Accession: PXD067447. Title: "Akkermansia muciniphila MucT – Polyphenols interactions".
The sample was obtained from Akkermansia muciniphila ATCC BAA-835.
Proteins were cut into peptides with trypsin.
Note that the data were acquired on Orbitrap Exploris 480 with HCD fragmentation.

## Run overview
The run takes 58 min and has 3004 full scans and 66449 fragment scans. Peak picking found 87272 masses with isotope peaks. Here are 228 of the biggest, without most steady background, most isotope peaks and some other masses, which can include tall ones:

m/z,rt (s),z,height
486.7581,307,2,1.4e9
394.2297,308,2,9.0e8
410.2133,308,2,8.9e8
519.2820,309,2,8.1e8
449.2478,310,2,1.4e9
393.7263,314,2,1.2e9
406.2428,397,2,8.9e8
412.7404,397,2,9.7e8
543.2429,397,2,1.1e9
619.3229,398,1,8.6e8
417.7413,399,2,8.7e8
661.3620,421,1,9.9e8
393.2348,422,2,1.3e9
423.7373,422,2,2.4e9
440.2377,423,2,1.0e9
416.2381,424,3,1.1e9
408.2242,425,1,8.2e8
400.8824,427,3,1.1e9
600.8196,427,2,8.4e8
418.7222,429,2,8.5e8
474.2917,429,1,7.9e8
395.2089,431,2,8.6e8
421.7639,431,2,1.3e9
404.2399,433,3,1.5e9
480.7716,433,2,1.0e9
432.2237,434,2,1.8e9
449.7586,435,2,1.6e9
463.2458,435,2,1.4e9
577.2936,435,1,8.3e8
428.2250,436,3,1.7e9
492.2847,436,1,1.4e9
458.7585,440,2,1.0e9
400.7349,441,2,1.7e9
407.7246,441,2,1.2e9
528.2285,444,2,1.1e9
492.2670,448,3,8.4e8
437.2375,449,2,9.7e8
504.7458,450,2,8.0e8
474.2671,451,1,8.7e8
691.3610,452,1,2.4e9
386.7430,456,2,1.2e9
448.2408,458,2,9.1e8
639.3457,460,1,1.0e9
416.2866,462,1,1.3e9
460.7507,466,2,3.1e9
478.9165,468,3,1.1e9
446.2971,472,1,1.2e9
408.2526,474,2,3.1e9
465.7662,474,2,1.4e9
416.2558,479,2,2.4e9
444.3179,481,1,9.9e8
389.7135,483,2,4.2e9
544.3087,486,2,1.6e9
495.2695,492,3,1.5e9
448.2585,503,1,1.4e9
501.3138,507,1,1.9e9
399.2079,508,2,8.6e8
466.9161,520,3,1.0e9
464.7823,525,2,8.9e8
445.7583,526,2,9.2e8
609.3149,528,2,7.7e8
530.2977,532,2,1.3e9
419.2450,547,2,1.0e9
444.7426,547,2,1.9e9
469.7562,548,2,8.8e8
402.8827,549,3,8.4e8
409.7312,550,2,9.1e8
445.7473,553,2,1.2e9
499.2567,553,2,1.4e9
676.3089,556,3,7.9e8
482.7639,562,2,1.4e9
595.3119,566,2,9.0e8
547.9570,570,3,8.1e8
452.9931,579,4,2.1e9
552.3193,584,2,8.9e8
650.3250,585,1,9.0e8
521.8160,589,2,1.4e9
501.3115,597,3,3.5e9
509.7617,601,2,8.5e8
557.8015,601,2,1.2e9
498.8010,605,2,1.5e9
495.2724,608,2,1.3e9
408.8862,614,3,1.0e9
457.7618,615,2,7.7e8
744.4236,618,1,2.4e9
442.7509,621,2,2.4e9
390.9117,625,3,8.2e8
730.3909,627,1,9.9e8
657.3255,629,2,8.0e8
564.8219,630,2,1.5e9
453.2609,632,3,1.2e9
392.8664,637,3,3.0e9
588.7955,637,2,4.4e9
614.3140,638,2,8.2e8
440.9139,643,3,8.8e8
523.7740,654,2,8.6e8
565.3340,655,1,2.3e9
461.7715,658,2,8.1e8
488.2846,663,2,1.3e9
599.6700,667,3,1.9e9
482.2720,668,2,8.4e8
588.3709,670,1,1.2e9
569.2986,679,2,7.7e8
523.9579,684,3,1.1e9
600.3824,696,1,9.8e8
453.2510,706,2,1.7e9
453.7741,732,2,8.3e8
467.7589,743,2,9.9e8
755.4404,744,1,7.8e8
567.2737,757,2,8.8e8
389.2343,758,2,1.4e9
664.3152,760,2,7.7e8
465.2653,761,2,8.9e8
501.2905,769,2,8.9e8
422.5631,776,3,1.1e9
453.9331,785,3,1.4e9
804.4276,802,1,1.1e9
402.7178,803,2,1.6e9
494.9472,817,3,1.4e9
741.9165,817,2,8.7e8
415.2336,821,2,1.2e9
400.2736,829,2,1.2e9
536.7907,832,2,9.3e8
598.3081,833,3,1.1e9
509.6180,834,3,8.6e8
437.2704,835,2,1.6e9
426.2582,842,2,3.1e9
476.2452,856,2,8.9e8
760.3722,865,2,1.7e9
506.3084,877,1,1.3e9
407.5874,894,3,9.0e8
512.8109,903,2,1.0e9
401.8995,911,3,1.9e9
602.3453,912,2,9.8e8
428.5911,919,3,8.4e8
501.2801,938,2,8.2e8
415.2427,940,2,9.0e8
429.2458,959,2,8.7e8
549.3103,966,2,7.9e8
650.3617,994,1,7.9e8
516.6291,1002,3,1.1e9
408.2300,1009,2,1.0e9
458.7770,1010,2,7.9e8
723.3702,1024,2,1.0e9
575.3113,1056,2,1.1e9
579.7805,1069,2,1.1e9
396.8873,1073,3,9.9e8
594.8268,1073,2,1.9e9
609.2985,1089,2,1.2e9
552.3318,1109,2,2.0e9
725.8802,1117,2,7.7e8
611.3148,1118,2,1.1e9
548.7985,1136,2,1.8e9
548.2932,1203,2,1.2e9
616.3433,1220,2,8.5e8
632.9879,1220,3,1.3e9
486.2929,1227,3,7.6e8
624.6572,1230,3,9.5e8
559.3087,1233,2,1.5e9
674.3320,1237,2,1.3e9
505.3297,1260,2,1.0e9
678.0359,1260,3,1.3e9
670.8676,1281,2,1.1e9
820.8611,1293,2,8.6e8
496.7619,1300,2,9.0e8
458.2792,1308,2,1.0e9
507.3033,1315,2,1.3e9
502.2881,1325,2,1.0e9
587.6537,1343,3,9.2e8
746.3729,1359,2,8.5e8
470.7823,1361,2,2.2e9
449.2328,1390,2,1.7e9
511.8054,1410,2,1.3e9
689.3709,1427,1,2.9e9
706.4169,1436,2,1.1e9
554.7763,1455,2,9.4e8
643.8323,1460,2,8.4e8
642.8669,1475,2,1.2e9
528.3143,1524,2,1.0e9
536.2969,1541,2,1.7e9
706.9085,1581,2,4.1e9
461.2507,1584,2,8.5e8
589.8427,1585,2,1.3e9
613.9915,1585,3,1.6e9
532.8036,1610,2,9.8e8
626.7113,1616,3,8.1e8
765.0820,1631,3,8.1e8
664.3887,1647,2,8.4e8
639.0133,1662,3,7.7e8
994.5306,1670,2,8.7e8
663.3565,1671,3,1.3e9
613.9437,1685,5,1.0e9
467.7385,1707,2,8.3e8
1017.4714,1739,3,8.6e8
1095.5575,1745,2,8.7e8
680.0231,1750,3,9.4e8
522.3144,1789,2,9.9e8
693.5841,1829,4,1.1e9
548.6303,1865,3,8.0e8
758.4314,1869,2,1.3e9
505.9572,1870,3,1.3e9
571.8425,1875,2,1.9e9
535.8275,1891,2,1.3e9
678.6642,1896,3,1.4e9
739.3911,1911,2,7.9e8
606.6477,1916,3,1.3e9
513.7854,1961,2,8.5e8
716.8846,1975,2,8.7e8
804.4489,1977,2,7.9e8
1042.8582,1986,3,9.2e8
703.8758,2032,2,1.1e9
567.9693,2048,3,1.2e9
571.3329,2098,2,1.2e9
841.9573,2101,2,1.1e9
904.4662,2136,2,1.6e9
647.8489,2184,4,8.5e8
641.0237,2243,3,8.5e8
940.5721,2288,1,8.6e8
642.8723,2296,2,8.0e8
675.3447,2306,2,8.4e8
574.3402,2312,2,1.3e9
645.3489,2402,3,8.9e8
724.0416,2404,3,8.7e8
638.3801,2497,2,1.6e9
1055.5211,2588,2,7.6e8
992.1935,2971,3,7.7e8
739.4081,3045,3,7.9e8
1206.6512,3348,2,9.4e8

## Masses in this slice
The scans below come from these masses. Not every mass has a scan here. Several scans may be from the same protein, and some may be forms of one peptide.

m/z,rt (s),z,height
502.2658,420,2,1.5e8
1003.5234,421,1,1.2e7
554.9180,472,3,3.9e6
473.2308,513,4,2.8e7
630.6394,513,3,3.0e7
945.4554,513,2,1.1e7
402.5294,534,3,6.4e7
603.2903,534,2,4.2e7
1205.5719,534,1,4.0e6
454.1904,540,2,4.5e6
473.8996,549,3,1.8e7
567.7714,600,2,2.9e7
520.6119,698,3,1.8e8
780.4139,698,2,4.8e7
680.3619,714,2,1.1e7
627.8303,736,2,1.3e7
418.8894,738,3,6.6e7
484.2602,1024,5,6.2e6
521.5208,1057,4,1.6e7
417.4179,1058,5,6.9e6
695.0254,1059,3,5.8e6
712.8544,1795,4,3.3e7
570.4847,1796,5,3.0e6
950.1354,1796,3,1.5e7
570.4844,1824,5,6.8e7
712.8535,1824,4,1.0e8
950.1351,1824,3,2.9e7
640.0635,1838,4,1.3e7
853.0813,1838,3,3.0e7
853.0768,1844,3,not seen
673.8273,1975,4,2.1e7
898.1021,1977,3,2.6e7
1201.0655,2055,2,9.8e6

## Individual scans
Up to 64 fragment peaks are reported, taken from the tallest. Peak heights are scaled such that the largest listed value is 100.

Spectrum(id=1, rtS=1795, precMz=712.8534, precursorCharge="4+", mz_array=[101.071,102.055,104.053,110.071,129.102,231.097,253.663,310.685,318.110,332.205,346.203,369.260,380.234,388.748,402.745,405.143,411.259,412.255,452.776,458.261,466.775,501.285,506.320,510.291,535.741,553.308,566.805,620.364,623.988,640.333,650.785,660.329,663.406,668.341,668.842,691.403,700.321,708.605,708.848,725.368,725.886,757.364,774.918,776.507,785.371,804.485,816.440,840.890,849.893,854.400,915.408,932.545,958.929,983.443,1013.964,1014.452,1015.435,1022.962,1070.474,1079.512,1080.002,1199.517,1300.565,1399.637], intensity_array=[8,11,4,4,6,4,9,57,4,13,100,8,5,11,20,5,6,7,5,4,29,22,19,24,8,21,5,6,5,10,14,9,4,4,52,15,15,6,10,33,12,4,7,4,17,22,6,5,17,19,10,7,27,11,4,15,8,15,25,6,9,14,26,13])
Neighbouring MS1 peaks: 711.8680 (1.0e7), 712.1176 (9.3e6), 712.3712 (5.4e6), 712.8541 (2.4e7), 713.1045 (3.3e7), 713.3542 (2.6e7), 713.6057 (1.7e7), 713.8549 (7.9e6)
Plausible peptides:
* RLVHNALQSMEGIVTESEEGDSRYK | 99%
Protein: KH domain-containing protein (CXT95_09190, A0A2N8HZ16)
Labelled peaks:
ion	m/z
y4	553.308
y5	668.341
y7	854.400
y8	983.443
y9	1070.474
y9²⁺	535.741
y10	1199.517
y11	1300.565
y11²⁺	650.785
y12	1399.637
y12²⁺	700.321
y14²⁺	785.371
y15²⁺	849.893
y16²⁺	915.408
y17²⁺	958.929
y18²⁺	1022.962
b3	369.260
b4	506.320
b4²⁺	253.663
b5	620.364
b5²⁺	310.685
b6	691.403
b6²⁺	346.203
b7	804.485
b7²⁺	402.745
b8	932.545
b8²⁺	466.775
b9²⁺	510.291
b11²⁺	640.333
b12²⁺	668.842
b14²⁺	774.918
y1-H2O	129.102
y15-H2O²⁺	840.890
y18-H2O²⁺	1013.964
y18-NH3²⁺	1014.452
b8-NH3²⁺	458.261
b9-H2O²⁺	501.285
b10-H2O²⁺	566.805
b12-NH3²⁺	660.329
b15-H2O²⁺	816.440
a6	663.406
int. TE	231.097
int. MEG	318.110
int. SMEG	405.143
immonium Q	101.071
immonium E	102.055
immonium M	104.053
immonium H	110.071

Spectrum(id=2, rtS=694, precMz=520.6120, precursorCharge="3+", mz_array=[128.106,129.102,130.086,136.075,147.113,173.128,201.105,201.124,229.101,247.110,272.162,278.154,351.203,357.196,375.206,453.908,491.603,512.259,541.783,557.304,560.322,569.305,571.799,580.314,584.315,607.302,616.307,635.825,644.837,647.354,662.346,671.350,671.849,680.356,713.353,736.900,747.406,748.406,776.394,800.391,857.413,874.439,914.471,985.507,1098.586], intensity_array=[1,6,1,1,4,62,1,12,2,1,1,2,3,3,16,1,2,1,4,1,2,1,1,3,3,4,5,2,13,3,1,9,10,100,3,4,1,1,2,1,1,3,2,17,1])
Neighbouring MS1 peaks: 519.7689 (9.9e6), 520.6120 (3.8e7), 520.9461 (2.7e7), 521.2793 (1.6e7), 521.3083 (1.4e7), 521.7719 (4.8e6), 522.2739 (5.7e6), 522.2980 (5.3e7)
Plausible peptides:
* SLAERVQESGKPMK | 99%
Protein: KH domain-containing protein (CXT95_09190, A0A2N8HZ16)
Labelled peaks:
ion	m/z
y1	147.113
y2	278.154
y3	375.206
y5	560.322
y6	647.354
y7	776.394
y10²⁺	580.314
y11²⁺	644.837
y12²⁺	680.356
y12³⁺	453.908
y13²⁺	736.900
y13³⁺	491.603
b2	201.124
b3	272.162
b5	557.304
y1-H2O	129.102
y1-NH3	130.086
y3-H2O	357.196
y9-H2O	985.507
y10-NH3²⁺	571.799
y12-H2O²⁺	671.350
y12-NH3²⁺	671.849
b11-H2O²⁺	584.315
a2	173.128
int. PM-CO	201.105
int. PM	229.101

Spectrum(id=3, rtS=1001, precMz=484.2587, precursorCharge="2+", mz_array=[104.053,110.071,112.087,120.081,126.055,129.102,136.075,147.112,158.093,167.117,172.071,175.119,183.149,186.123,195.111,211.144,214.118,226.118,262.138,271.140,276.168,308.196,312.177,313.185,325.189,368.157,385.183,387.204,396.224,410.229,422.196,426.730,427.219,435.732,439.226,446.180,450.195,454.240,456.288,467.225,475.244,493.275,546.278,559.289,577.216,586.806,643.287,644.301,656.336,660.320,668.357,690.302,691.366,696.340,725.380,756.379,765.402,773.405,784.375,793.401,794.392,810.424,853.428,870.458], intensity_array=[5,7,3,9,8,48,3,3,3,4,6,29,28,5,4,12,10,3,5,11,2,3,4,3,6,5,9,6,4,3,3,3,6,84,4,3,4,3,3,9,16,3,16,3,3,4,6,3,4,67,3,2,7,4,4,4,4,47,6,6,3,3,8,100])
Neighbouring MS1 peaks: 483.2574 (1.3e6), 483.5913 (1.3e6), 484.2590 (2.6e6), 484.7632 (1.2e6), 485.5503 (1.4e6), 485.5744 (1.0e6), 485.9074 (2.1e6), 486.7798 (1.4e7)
Plausible peptides:
* PPLNAYHR | 99%
Protein: KH domain-containing protein (CXT95_09190, A0A2N8HZ16)
Labelled peaks:
ion	m/z
y1	175.119
y2	312.177
y3	475.244
y4	546.278
y5	660.320
y6	773.405
y6²⁺	387.204
y7	870.458
y7²⁺	435.732
b2	195.111
b3	308.196
b5	493.275
b6	656.336
b7	793.401
y1-NH3	158.093
y5-NH3	643.287
y6-NH3	756.379
y7-NH3	853.428
y7-NH3²⁺	427.219
a2	167.117
a7	765.402
int. PL-CO	183.149
int. PL	211.144
int. PLN	325.189
int. PLNA	396.224
int. PLNAY	559.289
int. PLNAYH	696.340
immonium H	110.071
immonium R-NH3	112.087
immonium Y	136.075

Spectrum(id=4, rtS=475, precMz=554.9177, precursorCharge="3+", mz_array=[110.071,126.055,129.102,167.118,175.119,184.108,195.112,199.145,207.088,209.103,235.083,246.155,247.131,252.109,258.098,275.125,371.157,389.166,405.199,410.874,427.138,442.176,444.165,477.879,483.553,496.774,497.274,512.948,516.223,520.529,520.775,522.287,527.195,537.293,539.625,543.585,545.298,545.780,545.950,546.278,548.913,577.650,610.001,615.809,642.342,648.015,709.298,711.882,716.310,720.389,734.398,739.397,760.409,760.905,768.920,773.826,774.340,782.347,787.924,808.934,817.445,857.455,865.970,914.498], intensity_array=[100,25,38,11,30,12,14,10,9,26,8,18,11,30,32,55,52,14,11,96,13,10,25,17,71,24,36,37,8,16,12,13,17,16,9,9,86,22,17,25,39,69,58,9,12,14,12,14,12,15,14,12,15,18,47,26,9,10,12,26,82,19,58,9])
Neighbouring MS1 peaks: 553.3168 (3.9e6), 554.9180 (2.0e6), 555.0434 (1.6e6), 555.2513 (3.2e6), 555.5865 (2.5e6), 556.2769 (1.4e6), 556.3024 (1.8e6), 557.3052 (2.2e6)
Plausible peptides:
* VDCDHYRERNEAR | 90%
Protein: KH domain-containing protein (CXT95_09190, A0A2N8HZ16)
Labelled peaks:
ion	m/z
y1	175.119
y2	246.155
y9²⁺	615.809
y11³⁺	483.553
y12²⁺	782.347
b11²⁺	709.298
y11-NH3²⁺	716.310
y12-NH3²⁺	773.826
precursor-H2O³⁺	548.913
immonium H	110.071

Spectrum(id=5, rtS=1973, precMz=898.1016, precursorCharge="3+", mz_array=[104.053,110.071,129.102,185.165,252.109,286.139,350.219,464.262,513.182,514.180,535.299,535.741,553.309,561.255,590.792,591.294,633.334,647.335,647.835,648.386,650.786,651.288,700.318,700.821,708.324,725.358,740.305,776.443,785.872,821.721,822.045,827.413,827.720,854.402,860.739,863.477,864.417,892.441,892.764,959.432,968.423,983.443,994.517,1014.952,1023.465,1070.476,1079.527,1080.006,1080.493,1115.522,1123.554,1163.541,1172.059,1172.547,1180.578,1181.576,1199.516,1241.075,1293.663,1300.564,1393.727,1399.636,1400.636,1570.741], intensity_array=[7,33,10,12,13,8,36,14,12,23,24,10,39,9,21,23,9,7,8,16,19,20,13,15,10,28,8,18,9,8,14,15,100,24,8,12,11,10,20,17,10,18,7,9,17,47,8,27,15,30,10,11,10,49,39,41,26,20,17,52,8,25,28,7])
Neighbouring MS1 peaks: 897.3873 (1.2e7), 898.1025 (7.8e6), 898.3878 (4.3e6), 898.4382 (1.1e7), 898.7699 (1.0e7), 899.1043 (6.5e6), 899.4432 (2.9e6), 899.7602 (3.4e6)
Compared with scan 1, this peptide measures about 156.10 Da lighter. Recurring here: scan 1's y8, y9, y9²⁺, y10, y11, y11²⁺, y12 and y12²⁺. Moved by the same mass: that scan's b4 to 350.219 (b3 here), b5 to 464.262 (b4 here), b6 to 535.299 (b5 here), b7 to 648.386 (b6 here), b8 to 776.443 (b7 here).
Plausible peptides:
* LVHNALQSMEGIVTESEEGDSRYK | 99%
Protein: KH domain-containing protein (CXT95_09190, A0A2N8HZ16)
Labelled peaks:
ion	m/z
y4	553.309
y6	725.358
y7	854.402
y8	983.443
y9	1070.476
y9²⁺	535.741
y10	1199.516
y11	1300.564
y11²⁺	650.786
y12	1399.636
y12²⁺	700.318
b3	350.219
b4	464.262
b5	535.299
b6	648.386
b7	776.443
b8	863.477
b9	994.517
b10	1123.554
b11	1180.578
b11²⁺	590.792
b12	1293.663
b12²⁺	647.335
y1-H2O	129.102
y6-NH3	708.324
b11-NH3	1163.541
a2	185.165
int. HN	252.109
immonium M	104.053
immonium H	110.071
b11²⁺+i	591.294
b12²⁺+i	647.835
y11²⁺+i	651.288
y12²⁺+i	700.821
b11+i	1181.576
y12+i	1400.636

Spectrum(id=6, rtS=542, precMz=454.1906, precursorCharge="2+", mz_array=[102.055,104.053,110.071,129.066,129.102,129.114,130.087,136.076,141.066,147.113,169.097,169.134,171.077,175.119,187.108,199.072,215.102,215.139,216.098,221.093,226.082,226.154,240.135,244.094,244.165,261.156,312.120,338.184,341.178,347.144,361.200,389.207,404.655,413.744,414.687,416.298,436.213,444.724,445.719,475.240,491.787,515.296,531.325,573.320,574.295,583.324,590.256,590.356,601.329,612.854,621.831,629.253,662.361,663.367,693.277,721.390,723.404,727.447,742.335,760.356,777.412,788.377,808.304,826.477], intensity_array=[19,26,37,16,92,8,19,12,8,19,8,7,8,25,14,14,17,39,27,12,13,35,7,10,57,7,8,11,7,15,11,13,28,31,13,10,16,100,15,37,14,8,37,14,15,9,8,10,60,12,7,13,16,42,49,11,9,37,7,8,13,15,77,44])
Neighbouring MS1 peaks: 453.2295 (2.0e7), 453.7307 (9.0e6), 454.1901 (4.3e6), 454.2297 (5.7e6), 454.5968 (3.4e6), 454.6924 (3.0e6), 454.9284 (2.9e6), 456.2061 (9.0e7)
Plausible peptides:
* VDCDHYR | 99%
Protein: KH domain-containing protein (CXT95_09190, A0A2N8HZ16)
Labelled peaks:
ion	m/z
y1	175.119
y2	338.184
y3	475.240
y5	693.277
y5²⁺	347.144
y6	808.304
y6²⁺	404.655
b2	215.102
a2	187.108
immonium H	110.071
immonium R	129.114
immonium Y	136.076

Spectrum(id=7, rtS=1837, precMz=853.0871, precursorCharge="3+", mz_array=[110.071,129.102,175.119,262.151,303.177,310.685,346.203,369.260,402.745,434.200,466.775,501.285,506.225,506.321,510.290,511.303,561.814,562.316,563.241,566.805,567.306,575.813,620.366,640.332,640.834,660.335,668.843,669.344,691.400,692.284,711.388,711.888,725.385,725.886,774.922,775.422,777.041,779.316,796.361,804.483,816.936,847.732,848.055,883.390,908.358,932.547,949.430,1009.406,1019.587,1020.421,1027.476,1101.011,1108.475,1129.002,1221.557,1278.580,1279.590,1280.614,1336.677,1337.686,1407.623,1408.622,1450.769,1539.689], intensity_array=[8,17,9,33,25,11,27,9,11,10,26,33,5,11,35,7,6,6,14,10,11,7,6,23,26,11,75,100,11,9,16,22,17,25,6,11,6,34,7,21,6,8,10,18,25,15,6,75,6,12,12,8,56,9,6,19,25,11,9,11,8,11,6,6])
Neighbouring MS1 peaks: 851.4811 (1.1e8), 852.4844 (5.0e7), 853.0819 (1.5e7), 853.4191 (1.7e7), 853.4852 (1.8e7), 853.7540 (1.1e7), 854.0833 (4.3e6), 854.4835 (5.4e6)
Relative to scan 1, this peptide measures about 291.15 Da lighter. Recurring here: scan 1's b7, b7²⁺, b8, b8²⁺, b9²⁺, b11²⁺, b12²⁺ and b14²⁺. Moved by the same mass: scan 1's y7 to 563.241 (y5 here), y8 to 692.284 (y6 here), y9 to 779.316 (y7 here), y10 to 908.358 (y8 here), y11 to 1009.406 (y9 here).
Plausible peptides:
* RLVHNALQSMEGIVTESEEGDSR | 99%
Protein: KH domain-containing protein (CXT95_09190, A0A2N8HZ16)
Labelled peaks:
ion	m/z
y1	175.119
y2	262.151
y4	434.200
y5	563.241
y6	692.284
y7	779.316
y8	908.358
y9	1009.406
y10	1108.475
y11	1221.557
y12	1278.580
y13	1407.623
b3	369.260
b4	506.321
b5	620.366
b5²⁺	310.685
b6	691.400
b6²⁺	346.203
b7	804.483
b7²⁺	402.745
b8	932.547
b8²⁺	466.775
b9²⁺	510.290
b10²⁺	575.813
b11²⁺	640.332
b12	1336.677
b12²⁺	668.843
b13²⁺	725.385
b14²⁺	774.922
b9-H2O²⁺	501.285
b10-H2O²⁺	566.805
b12-NH3²⁺	660.335
b15-NH3²⁺	816.936
immonium H	110.071
b10-H2O²⁺+i	567.306
b11²⁺+i	640.834
b12²⁺+i	669.344
b13²⁺+i	725.886
b14²⁺+i	775.422
y12+i	1279.590
b12+i	1337.686
y13+i	1408.622

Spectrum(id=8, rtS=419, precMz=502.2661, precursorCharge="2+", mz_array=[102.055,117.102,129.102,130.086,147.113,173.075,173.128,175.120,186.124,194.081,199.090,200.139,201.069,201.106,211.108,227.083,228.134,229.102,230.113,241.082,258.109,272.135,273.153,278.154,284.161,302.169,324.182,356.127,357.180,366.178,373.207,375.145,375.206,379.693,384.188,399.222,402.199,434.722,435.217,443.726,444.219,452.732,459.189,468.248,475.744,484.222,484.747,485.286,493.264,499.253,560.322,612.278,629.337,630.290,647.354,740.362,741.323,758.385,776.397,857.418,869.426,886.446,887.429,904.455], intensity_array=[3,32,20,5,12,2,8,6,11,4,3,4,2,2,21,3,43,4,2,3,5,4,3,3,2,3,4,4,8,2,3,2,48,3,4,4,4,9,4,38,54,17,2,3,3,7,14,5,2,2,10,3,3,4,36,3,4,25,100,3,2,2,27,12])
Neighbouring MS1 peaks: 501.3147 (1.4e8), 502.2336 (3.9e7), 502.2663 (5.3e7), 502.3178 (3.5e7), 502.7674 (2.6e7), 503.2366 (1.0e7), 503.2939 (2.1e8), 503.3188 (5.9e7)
Against scan 2, the neutral mass is about 556.30 Da lighter. Shared peaks include that scan's y1, y2, y3, y5, y6 and y7.
Plausible peptides:
* VQESGKPMK | 99%
Protein: KH domain-containing protein (CXT95_09190, A0A2N8HZ16)
Labelled peaks:
ion	m/z
y1	147.113
y2	278.154
y3	375.206
y5	560.322
y6	647.354
y6²⁺	324.182
y7	776.397
y8	904.455
y8²⁺	452.732
b2	228.134
b3	357.180
b8	857.418
y1-H2O	129.102
y1-NH3	130.086
y7-H2O	758.385
y7-H2O²⁺	379.693
y8-H2O	886.446
y8-NH3	887.429
y8-H2O²⁺	443.726
y8-NH3²⁺	444.219
b2-NH3	211.108
a2	200.139
precursor-H2O²⁺	493.264
int. GK	186.124
int. PM-CO	201.106
int. PM	229.102
int. QE-CO	230.113
int. QE	258.109
int. SGK	273.153
int. ESGK	402.199
immonium E	102.055

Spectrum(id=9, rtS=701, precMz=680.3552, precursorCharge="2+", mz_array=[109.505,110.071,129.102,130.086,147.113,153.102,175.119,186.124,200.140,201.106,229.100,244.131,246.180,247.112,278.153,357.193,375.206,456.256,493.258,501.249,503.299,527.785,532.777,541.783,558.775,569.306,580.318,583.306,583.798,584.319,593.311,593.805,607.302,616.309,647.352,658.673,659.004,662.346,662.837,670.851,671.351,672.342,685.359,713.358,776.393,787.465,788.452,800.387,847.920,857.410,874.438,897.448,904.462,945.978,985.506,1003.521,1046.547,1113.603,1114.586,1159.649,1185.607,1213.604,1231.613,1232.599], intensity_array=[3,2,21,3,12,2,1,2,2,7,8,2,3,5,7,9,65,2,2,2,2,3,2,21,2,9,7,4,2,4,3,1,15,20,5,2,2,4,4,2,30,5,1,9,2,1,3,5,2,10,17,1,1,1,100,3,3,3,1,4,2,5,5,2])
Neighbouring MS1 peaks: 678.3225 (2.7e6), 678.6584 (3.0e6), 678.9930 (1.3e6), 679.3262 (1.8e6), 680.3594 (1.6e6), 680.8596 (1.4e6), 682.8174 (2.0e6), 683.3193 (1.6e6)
Relative to scan 2, the neutral mass is about 200.12 Da lighter. Shared peaks include scan 2's y1, y2, y3, y6, y7 and y10²⁺. Shifted by that mass: that scan's b5 to 357.193 (b3 here).
Plausible peptides:
* AERVQESGKPMK | 99%
Protein: KH domain-containing protein (CXT95_09190, A0A2N8HZ16)
Labelled peaks:
ion	m/z
y1	147.113
y2	278.153
y3	375.206
y4	503.299
y6	647.352
y7	776.393
y8	904.462
y9	1003.521
y10²⁺	580.318
b3	357.193
b4	456.256
b5	584.319
b6	713.358
b7	800.387
b8	857.410
b9	985.506
b9²⁺	493.258
b10²⁺	541.783
b11	1213.604
b11²⁺	607.302
y1-H2O	129.102
y1-NH3	130.086
b10-H2O²⁺	532.777
a6	685.359
a11	1185.607
precursor-H2O²⁺	671.351
int. GK	186.124
int. PM-CO	201.106
int. PM	229.100

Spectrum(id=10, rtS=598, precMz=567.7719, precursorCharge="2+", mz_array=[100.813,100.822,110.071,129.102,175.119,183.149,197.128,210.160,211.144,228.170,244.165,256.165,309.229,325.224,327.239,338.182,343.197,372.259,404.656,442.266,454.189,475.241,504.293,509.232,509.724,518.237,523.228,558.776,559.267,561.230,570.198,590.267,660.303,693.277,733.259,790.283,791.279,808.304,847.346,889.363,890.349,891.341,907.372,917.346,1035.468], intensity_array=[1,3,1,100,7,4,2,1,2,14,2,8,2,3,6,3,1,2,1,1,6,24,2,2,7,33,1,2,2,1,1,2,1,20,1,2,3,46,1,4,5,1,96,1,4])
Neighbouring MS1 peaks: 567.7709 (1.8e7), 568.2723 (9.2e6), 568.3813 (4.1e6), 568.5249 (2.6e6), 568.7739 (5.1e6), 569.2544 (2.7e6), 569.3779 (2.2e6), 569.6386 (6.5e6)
Against scan 6, the neutral mass is about 227.16 Da heavier. The peaks in common include that scan's y1, y2, y3, y5, y6 and y6²⁺. Moved by the same mass: scan 6's b2 to 442.266 (b4 here).
Plausible peptides:
* VKVDCDHYR | 99%
Protein: KH domain-containing protein (CXT95_09190, A0A2N8HZ16)
Labelled peaks:
ion	m/z
y1	175.119
y2	338.182
y3	475.241
y4	590.267
y5	693.277
y6	808.304
y6²⁺	404.656
y7	907.372
y7²⁺	454.189
y8	1035.468
y8²⁺	518.237
b2	228.170
b3	327.239
b4	442.266
b6	660.303
y6-NH3	791.279
y7-H2O	889.363
y7-NH3	890.349
y8-H2O²⁺	509.232
y8-NH3²⁺	509.724
b2-H2O	210.160
b2-NH3	211.144
b3-H2O	309.229
int. KVD	343.197
immonium H	110.071

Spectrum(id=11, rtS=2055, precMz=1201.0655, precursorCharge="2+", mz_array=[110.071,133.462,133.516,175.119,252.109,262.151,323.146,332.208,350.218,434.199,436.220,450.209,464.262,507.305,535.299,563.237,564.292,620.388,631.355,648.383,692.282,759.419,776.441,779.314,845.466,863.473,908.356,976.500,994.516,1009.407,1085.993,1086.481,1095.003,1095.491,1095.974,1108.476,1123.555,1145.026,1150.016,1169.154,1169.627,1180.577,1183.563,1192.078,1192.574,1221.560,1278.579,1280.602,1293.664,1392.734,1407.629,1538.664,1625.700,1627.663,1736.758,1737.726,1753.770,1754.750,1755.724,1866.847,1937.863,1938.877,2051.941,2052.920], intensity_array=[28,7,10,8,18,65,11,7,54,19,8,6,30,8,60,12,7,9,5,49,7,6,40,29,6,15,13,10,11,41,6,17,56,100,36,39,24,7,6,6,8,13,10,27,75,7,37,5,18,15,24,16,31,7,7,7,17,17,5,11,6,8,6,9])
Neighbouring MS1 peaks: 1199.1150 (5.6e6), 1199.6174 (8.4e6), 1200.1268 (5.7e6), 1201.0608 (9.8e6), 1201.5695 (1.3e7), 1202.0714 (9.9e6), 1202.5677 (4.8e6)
Against scan 7, the neutral mass is about 156.12 Da lighter. Recurring here: scan 7's y6, y7, y8, y9, y10, y11, y12 and y13. Shifted by that mass: scan 7's b8 to 776.441 (b7 here), b12 to 1180.577 (b11 here).
Plausible peptides:
* LVHNALQSMEGIVTESEEGDSR | 99%
Protein: KH domain-containing protein (CXT95_09190, A0A2N8HZ16)
Labelled peaks:
ion	m/z
y1	175.119
y2	262.151
y4	434.199
y5	563.237
y6	692.282
y7	779.314
y8	908.356
y9	1009.407
y10	1108.476
y11	1221.560
y12	1278.579
y13	1407.629
y14	1538.664
y15	1625.700
y17	1866.847
y18	1937.863
b3	350.218
b4	464.262
b5	535.299
b6	648.383
b7	776.441
b8	863.473
b9	994.516
b10	1123.555
b11	1180.577
b12	1293.664
b13	1392.734
y20-H2O²⁺	1085.993
y20-NH3²⁺	1086.481
b3-H2O	332.208
b6-NH3	631.355
b7-NH3	759.419
b8-H2O	845.466
b9-H2O	976.500
a5	507.305
a6	620.388
int. HN	252.109
int. HNA	323.146
immonium H	110.071
y18+i	1938.877

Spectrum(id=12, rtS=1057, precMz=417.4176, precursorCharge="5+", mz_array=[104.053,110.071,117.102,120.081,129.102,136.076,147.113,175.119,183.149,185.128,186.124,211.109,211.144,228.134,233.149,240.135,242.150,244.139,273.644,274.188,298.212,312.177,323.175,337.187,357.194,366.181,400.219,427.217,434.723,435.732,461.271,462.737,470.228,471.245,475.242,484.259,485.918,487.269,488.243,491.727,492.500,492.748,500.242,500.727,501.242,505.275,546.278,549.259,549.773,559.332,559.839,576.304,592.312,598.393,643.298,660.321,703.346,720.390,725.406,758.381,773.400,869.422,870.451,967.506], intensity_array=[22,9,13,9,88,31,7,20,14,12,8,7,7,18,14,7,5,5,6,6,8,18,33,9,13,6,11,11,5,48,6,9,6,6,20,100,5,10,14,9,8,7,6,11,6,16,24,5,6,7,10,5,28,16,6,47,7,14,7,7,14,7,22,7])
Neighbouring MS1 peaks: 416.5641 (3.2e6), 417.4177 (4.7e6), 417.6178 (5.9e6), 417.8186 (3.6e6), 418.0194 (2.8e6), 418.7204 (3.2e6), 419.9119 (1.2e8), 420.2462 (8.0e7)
Against scan 3, this peptide measures about 1115.55 Da heavier. Shared peaks include scan 3's y1, y2, y3, y4, y5, y6, y7 and y7²⁺.
Plausible peptides:
* VQESGKPMKMPPLNAYHR | 99%
Protein: KH domain-containing protein (CXT95_09190, A0A2N8HZ16)
Labelled peaks:
ion	m/z
y1	175.119
y2	312.177
y3	475.242
y4	546.278
y4²⁺	273.644
y5	660.321
y6	773.400
y7	870.451
y7²⁺	435.732
y8	967.506
y8²⁺	484.259
y8³⁺	323.175
y9²⁺	549.773
y15³⁺	576.304
b2	228.134
y5-NH3	643.298
y7-NH3²⁺	427.217
b2-NH3	211.109
int. PL-CO	183.149
int. GK	186.124
int. PL	211.144
int. KPM	357.194
immonium M	104.053
immonium H	110.071
immonium Y	136.076

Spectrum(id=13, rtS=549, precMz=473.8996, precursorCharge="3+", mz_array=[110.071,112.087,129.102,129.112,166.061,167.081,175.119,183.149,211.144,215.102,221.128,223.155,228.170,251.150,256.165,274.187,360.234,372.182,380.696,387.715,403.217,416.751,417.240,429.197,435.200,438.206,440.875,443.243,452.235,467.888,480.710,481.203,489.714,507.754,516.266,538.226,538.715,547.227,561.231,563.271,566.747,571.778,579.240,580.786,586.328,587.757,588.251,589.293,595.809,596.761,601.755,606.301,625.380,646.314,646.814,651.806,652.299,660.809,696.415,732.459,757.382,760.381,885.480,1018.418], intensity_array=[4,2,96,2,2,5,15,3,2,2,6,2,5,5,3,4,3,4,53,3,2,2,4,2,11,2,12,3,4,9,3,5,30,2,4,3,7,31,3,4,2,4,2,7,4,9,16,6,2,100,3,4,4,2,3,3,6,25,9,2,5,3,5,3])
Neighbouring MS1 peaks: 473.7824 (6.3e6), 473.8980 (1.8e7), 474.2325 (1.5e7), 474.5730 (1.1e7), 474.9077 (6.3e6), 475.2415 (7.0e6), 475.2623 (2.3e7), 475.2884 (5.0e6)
Against scan 10, the neutral mass is about 285.15 Da heavier. The peaks in common include that scan's b2 and y1. Shifted by that mass, divided by the ion's charge: scan 10's y3 to 760.381 (y5 here), y6²⁺ to 547.227 (y8²⁺ here), y7²⁺ to 596.761 (y9²⁺ here), y8²⁺ to 660.809 (y10²⁺ here).
Plausible peptides:
* VKVDCDHYRER | 99%
Protein: KH domain-containing protein (CXT95_09190, A0A2N8HZ16)
Labelled peaks:
ion	m/z
y1	175.119
y5	760.381
y5²⁺	380.696
y6²⁺	438.206
y7²⁺	489.714
y8²⁺	547.227
y9²⁺	596.761
y10²⁺	660.809
y10³⁺	440.875
b2	228.170
b8²⁺	480.710
y4-NH3	606.301
y5-NH3²⁺	372.182
y7-NH3²⁺	481.203
y8-H2O²⁺	538.226
y8-NH3²⁺	538.715
y9-H2O²⁺	587.757
y9-NH3²⁺	588.251
y10-H2O²⁺	651.806
y10-NH3²⁺	652.299
b2-NH3	211.144
int. VD	215.102
immonium H	110.071
immonium R-NH3	112.087

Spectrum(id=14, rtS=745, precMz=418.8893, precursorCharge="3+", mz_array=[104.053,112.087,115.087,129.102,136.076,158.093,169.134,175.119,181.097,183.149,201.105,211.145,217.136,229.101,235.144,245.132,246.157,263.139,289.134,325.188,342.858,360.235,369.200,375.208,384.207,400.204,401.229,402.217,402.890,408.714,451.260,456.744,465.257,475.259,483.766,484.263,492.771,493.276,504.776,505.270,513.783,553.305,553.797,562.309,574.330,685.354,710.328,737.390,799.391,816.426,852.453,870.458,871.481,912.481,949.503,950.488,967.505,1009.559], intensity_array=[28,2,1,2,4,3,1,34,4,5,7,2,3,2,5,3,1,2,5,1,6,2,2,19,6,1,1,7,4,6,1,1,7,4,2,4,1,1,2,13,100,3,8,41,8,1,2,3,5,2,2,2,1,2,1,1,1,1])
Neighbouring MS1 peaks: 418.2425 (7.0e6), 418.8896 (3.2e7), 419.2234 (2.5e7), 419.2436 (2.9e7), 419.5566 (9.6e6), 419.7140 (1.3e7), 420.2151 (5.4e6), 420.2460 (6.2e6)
Plausible peptides:
* MPPLNAYHRR | 99%
Protein: KH domain-containing protein (CXT95_09190, A0A2N8HZ16)
Labelled peaks:
ion	m/z
y1	175.119
y6	816.426
y6²⁺	408.714
y7²⁺	465.257
y8²⁺	513.783
y8³⁺	342.858
y9²⁺	562.309
y9³⁺	375.208
b2	229.101
y1-NH3	158.093
y5-NH3	685.354
y6-NH3	799.391
y6-NH3²⁺	400.204
y7-NH3	912.481
y7-NH3²⁺	456.744
y8-NH3²⁺	505.270
y9-NH3²⁺	553.797
a2	201.105
int. PL-CO	183.149
int. PL	211.145
int. PLN	325.188
int. PPLNA	493.276
immonium M	104.053
immonium R-NH3	112.087
immonium Y	136.076

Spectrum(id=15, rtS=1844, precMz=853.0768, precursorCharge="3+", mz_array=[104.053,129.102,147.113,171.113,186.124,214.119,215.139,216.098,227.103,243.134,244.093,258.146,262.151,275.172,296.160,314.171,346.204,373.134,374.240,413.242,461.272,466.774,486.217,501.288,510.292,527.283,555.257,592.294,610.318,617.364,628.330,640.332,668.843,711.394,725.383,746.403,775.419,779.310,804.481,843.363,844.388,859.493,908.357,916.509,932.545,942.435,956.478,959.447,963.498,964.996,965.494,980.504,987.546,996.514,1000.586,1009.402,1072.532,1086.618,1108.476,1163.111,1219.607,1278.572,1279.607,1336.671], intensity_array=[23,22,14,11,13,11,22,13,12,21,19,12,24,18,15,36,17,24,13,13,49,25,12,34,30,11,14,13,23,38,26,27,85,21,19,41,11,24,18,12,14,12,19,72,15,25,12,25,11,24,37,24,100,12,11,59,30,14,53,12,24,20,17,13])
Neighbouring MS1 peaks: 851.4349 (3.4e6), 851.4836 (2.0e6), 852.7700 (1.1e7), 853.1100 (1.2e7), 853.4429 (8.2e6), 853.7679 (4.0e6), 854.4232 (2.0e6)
The same precursor as scan 7 and at about the same time. Recurring here: that scan's b12²⁺, b13²⁺, y2, y7, y8, y9, y10 and y12.
Plausible peptides:
* RLVHNALQSMEGIVTESEEGDSR | 90%
Protein: KH domain-containing protein (CXT95_09190, A0A2N8HZ16)
Labelled peaks:
ion	m/z
y2	262.151
y7	779.310
y8	908.357
y9	1009.402
y10	1108.476
y12	1278.572
b6²⁺	346.204
b7	804.481
b8	932.545
b8²⁺	466.774
b9²⁺	510.292
b11²⁺	640.332
b12	1336.671
b12²⁺	668.843
b13²⁺	725.383
b9-H2O²⁺	501.288
immonium M	104.053
Probable co-eluting peptide: EIAVNTPPSAMASSNVAGLEGVSVQK, charge 3, m/z 852.77; its peaks: y1 147.113, b2 243.134, y2 275.172, b3 314.171, y3 374.240, b4 413.242, y4 461.272, b5 527.283, y6 617.364, b6 628.330, y7 746.403, y8 859.493, y9 916.509, b10 980.504, y10 987.546, y11 1086.618

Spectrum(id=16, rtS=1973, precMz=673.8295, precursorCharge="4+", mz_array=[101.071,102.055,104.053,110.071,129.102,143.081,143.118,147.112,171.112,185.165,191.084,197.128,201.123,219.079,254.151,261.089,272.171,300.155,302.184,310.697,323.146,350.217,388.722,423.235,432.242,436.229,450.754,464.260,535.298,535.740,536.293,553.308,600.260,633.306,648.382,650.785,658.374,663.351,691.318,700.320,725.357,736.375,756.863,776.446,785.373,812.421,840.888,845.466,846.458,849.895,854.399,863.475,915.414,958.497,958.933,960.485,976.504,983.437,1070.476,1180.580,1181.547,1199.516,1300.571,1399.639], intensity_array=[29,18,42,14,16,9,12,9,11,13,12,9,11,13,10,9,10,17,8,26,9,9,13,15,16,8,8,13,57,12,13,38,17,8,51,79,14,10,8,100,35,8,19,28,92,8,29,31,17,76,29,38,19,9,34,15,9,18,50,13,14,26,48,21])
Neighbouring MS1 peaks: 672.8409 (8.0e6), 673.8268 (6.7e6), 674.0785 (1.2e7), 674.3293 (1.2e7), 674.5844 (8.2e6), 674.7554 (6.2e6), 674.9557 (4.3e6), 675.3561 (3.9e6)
The same neutral mass as scan 5, at another charge and at about the same time. Recurring here: that scan's y8, y9, y9²⁺, y10, y11, y11²⁺, y12 and y12²⁺.
Plausible peptides:
* LVHNALQSMEGIVTESEEGDSRYK | 99%
Protein: KH domain-containing protein (CXT95_09190, A0A2N8HZ16)
Labelled peaks:
ion	m/z
y1	147.112
y4	553.308
y6	725.357
y7	854.399
y8	983.437
y9	1070.476
y9²⁺	535.740
y10	1199.516
y10²⁺	600.260
y11	1300.571
y11²⁺	650.785
y12	1399.639
y12²⁺	700.320
y13²⁺	756.863
y14²⁺	785.373
y15²⁺	849.895
y16²⁺	915.414
y17²⁺	958.933
b3	350.217
b4	464.260
b5	535.298
b6	648.382
b7	776.446
b7²⁺	388.722
b8	863.475
b8²⁺	432.242
b11	1180.580
y1-H2O	129.102
y12-H2O²⁺	691.318
y15-H2O²⁺	840.888
b8-H2O	845.466
b8-NH3	846.458
b8-H2O²⁺	423.235
b9-H2O	976.504
a2	185.165
int. GI-CO	143.118
int. GI	171.112
int. SM-CO	191.084
int. VT	201.123
int. SM	219.079
int. ME	261.089
int. EGI	300.155
int. HNA	323.146
int. HNAL	436.229
immonium Q	101.071
immonium E	102.055
immonium M	104.053
immonium H	110.071

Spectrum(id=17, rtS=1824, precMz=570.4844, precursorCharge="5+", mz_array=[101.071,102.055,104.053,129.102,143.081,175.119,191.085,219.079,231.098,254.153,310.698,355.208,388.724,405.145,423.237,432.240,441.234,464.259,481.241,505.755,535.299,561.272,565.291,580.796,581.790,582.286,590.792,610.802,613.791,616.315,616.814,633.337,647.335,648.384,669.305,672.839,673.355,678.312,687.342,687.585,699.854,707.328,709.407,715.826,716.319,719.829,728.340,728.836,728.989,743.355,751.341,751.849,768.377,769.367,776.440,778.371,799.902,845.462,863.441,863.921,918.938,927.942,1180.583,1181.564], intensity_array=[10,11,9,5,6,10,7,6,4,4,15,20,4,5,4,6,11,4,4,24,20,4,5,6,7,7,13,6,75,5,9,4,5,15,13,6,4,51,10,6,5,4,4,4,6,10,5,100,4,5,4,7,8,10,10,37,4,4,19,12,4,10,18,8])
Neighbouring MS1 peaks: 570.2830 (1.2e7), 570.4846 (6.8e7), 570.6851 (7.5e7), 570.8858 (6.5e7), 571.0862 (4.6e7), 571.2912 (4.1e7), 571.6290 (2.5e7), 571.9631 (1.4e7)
Compared with scan 16, this peptide measures about 156.10 Da heavier. Shared peaks include that scan's b4, b5, b6, b7, b7²⁺, b8²⁺ and b11. Shifted by that mass, divided by the ion's charge: that scan's y4 to 709.407 (y5 here), y9²⁺ to 613.791 (y10²⁺ here), y10²⁺ to 678.312 (y11²⁺ here), y11²⁺ to 728.836 (y12²⁺ here), y12²⁺ to 778.371 (y13²⁺ here).
Plausible peptides:
* LVHNALQSMEGIVTESEEGDSRYKR | 99%
Protein: KH domain-containing protein (CXT95_09190, A0A2N8HZ16)
Labelled peaks:
ion	m/z
y1	175.119
y5	709.407
y5²⁺	355.208
y7²⁺	441.234
y8²⁺	505.755
y10²⁺	613.791
y11²⁺	678.312
y12²⁺	728.836
y13²⁺	778.371
y16²⁺	927.942
b4	464.259
b5	535.299
b6	648.384
b7	776.440
b7²⁺	388.724
b8²⁺	432.240
b11	1180.583
b11²⁺	590.792
b12²⁺	647.335
y7-H2O	863.441
y9-H2O²⁺	561.272
y11-H2O²⁺	669.305
y12-H2O²⁺	719.829
y13-H2O²⁺	769.367
y16-H2O²⁺	918.938
b8-H2O	845.462
b8-H2O²⁺	423.237
b11-H2O²⁺	581.790
int. SM-CO	191.085
int. SM	219.079
int. TE	231.098
int. SMEG	405.145
immonium Q	101.071
immonium E	102.055
immonium M	104.053
b11-H2O²⁺+i	582.286

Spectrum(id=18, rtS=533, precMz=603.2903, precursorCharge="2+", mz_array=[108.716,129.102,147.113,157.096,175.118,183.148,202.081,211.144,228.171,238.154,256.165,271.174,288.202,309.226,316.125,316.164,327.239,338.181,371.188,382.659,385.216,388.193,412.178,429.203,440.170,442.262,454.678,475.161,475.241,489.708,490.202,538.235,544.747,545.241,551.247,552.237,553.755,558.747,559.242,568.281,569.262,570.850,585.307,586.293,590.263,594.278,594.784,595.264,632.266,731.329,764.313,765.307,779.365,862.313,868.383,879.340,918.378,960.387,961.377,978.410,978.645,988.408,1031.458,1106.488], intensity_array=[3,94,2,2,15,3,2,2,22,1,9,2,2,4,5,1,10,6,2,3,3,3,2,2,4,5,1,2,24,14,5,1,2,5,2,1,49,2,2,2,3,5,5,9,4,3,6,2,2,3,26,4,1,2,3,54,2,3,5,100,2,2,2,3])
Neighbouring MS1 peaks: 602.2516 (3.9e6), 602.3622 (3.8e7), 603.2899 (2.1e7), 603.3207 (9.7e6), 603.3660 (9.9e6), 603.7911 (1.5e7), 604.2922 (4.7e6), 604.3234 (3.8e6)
Compared with scan 10, this peptide measures about 71.04 Da heavier. Shared peaks include that scan's b2, b3, b4, y1, y2, y3 and y4. Moved by the same mass, divided by the ion's charge: that scan's b6 to 731.329, y5 to 764.313, y6 to 879.340, y6²⁺ to 440.170, y7 to 978.410.
Plausible peptides:
* VKVDC[Propionamide]DHYR | 90%
Protein: KH domain-containing protein (CXT95_09190, A0A2N8HZ16)
Labelled peaks:
ion	m/z
y1	175.118
y2	338.181
y3	475.241
y4	590.263
y5	764.313
y5²⁺	382.659
y6	879.340
y6²⁺	440.170
y7	978.410
y7²⁺	489.708
y8	1106.488
y8²⁺	553.755
b2	228.171
b3	327.239
b4	442.262
b6	731.329
b7	868.383
b8	1031.458
y6-NH3	862.313
y7-H2O	960.387
y7-NH3	961.377
y8-H2O²⁺	544.747
y8-NH3²⁺	545.241
b2-NH3	211.144
b3-H2O	309.226
precursor-H2O²⁺	594.278
precursor-NH3²⁺	594.784

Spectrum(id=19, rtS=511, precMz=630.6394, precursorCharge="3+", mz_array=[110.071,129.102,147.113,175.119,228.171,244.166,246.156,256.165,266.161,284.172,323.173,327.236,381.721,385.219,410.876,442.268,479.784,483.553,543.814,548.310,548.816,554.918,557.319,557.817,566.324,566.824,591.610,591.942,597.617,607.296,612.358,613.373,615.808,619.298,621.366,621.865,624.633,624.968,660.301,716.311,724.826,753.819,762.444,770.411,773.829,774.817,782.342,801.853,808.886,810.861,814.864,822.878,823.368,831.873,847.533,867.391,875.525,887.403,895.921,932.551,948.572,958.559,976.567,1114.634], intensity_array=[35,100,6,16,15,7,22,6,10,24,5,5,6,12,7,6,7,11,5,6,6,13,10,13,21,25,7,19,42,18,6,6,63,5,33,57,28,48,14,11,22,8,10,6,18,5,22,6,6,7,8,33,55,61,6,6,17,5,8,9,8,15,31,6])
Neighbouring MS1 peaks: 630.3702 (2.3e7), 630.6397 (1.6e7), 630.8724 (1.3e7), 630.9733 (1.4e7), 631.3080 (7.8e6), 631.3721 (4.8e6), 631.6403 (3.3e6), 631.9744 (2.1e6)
Against scan 4, this peptide measures about 227.17 Da heavier. The peaks in common include that scan's y1, y2, y9²⁺ and y12²⁺. Moved by the same mass, divided by the ion's charge: scan 4's b11²⁺ to 822.878 (b13²⁺ here).
Plausible peptides:
* VKVDCDHYRERNEAR | 99%
Protein: KH domain-containing protein (CXT95_09190, A0A2N8HZ16)
Labelled peaks:
ion	m/z
y1	175.119
y2	246.156
y5²⁺	323.173
y9²⁺	615.808
y11²⁺	724.826
y12²⁺	782.342
y13²⁺	831.873
y13³⁺	554.918
y14²⁺	895.921
y14³⁺	597.617
b2	228.171
b3	327.236
b4	442.268
b6	660.301
b13²⁺	822.878
y9-NH3²⁺	607.296
y11-NH3²⁺	716.311
y12-NH3²⁺	773.829
y13-NH3²⁺	823.368
y14-NH3²⁺	887.403
precursor-H2O³⁺	624.633
precursor-NH3³⁺	624.968
immonium H	110.071

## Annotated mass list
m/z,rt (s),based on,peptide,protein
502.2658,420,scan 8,VQESGKPMK,KH domain-containing protein (A0A2N8HZ16)
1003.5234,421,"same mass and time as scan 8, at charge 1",VQESGKPMK,KH domain-containing protein (A0A2N8HZ16)
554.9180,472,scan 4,VDCDHYRERNEAR,KH domain-containing protein (A0A2N8HZ16)
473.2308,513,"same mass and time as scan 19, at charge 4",VKVDCDHYRERNEAR,KH domain-containing protein (A0A2N8HZ16)
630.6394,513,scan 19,VKVDCDHYRERNEAR,KH domain-containing protein (A0A2N8HZ16)
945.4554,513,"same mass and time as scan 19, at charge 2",VKVDCDHYRERNEAR,KH domain-containing protein (A0A2N8HZ16)
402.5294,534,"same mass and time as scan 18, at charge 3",VKVDC[Propionamide]DHYR,KH domain-containing protein (A0A2N8HZ16)
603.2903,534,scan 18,VKVDC[Propionamide]DHYR,KH domain-containing protein (A0A2N8HZ16)
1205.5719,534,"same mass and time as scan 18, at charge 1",VKVDC[Propionamide]DHYR,KH domain-containing protein (A0A2N8HZ16)
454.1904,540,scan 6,VDCDHYR,KH domain-containing protein (A0A2N8HZ16)
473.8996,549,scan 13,VKVDCDHYRER,KH domain-containing protein (A0A2N8HZ16)
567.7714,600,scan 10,VKVDCDHYR,KH domain-containing protein (A0A2N8HZ16)
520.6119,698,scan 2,SLAERVQESGKPMK,KH domain-containing protein (A0A2N8HZ16)
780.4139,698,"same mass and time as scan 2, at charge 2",SLAERVQESGKPMK,KH domain-containing protein (A0A2N8HZ16)
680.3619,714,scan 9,AERVQESGKPMK,KH domain-containing protein (A0A2N8HZ16)
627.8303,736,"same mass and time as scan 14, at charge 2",MPPLNAYHRR,KH domain-containing protein (A0A2N8HZ16)
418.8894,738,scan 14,MPPLNAYHRR,KH domain-containing protein (A0A2N8HZ16)
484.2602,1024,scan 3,PPLNAYHR,KH domain-containing protein (A0A2N8HZ16)
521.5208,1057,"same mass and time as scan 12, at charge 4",VQESGKPMKMPPLNAYHR,KH domain-containing protein (A0A2N8HZ16)
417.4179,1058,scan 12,VQESGKPMKMPPLNAYHR,KH domain-containing protein (A0A2N8HZ16)
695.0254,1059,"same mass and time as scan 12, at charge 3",VQESGKPMKMPPLNAYHR,KH domain-containing protein (A0A2N8HZ16)
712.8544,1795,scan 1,RLVHNALQSMEGIVTESEEGDSRYK,KH domain-containing protein (A0A2N8HZ16)
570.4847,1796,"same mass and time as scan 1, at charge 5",RLVHNALQSMEGIVTESEEGDSRYK,KH domain-containing protein (A0A2N8HZ16)
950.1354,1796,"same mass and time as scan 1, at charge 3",RLVHNALQSMEGIVTESEEGDSRYK,KH domain-containing protein (A0A2N8HZ16)
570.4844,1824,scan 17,LVHNALQSMEGIVTESEEGDSRYKR,KH domain-containing protein (A0A2N8HZ16)
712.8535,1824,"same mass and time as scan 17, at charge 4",LVHNALQSMEGIVTESEEGDSRYKR,KH domain-containing protein (A0A2N8HZ16)
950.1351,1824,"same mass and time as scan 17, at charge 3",LVHNALQSMEGIVTESEEGDSRYKR,KH domain-containing protein (A0A2N8HZ16)
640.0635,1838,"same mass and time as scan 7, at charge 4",RLVHNALQSMEGIVTESEEGDSR,KH domain-containing protein (A0A2N8HZ16)
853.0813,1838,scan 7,RLVHNALQSMEGIVTESEEGDSR,KH domain-containing protein (A0A2N8HZ16)
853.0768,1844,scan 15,RLVHNALQSMEGIVTESEEGDSR,KH domain-containing protein (A0A2N8HZ16)
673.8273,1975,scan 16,LVHNALQSMEGIVTESEEGDSRYK,KH domain-containing protein (A0A2N8HZ16)
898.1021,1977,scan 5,LVHNALQSMEGIVTESEEGDSRYK,KH domain-containing protein (A0A2N8HZ16)
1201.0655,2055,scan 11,LVHNALQSMEGIVTESEEGDSR,KH domain-containing protein (A0A2N8HZ16)

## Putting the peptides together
- Scans 1, 2, 3, 4, 5, 6, 7, 8, 9, 10, 11, 12, 13, 14, 15, 16, 17, 18 and 19: 16 peptides of KH domain-containing protein (CXT95_09190, A0A2N8HZ16). These scans cover residues 74-88 and 95-143 of its 149 residues.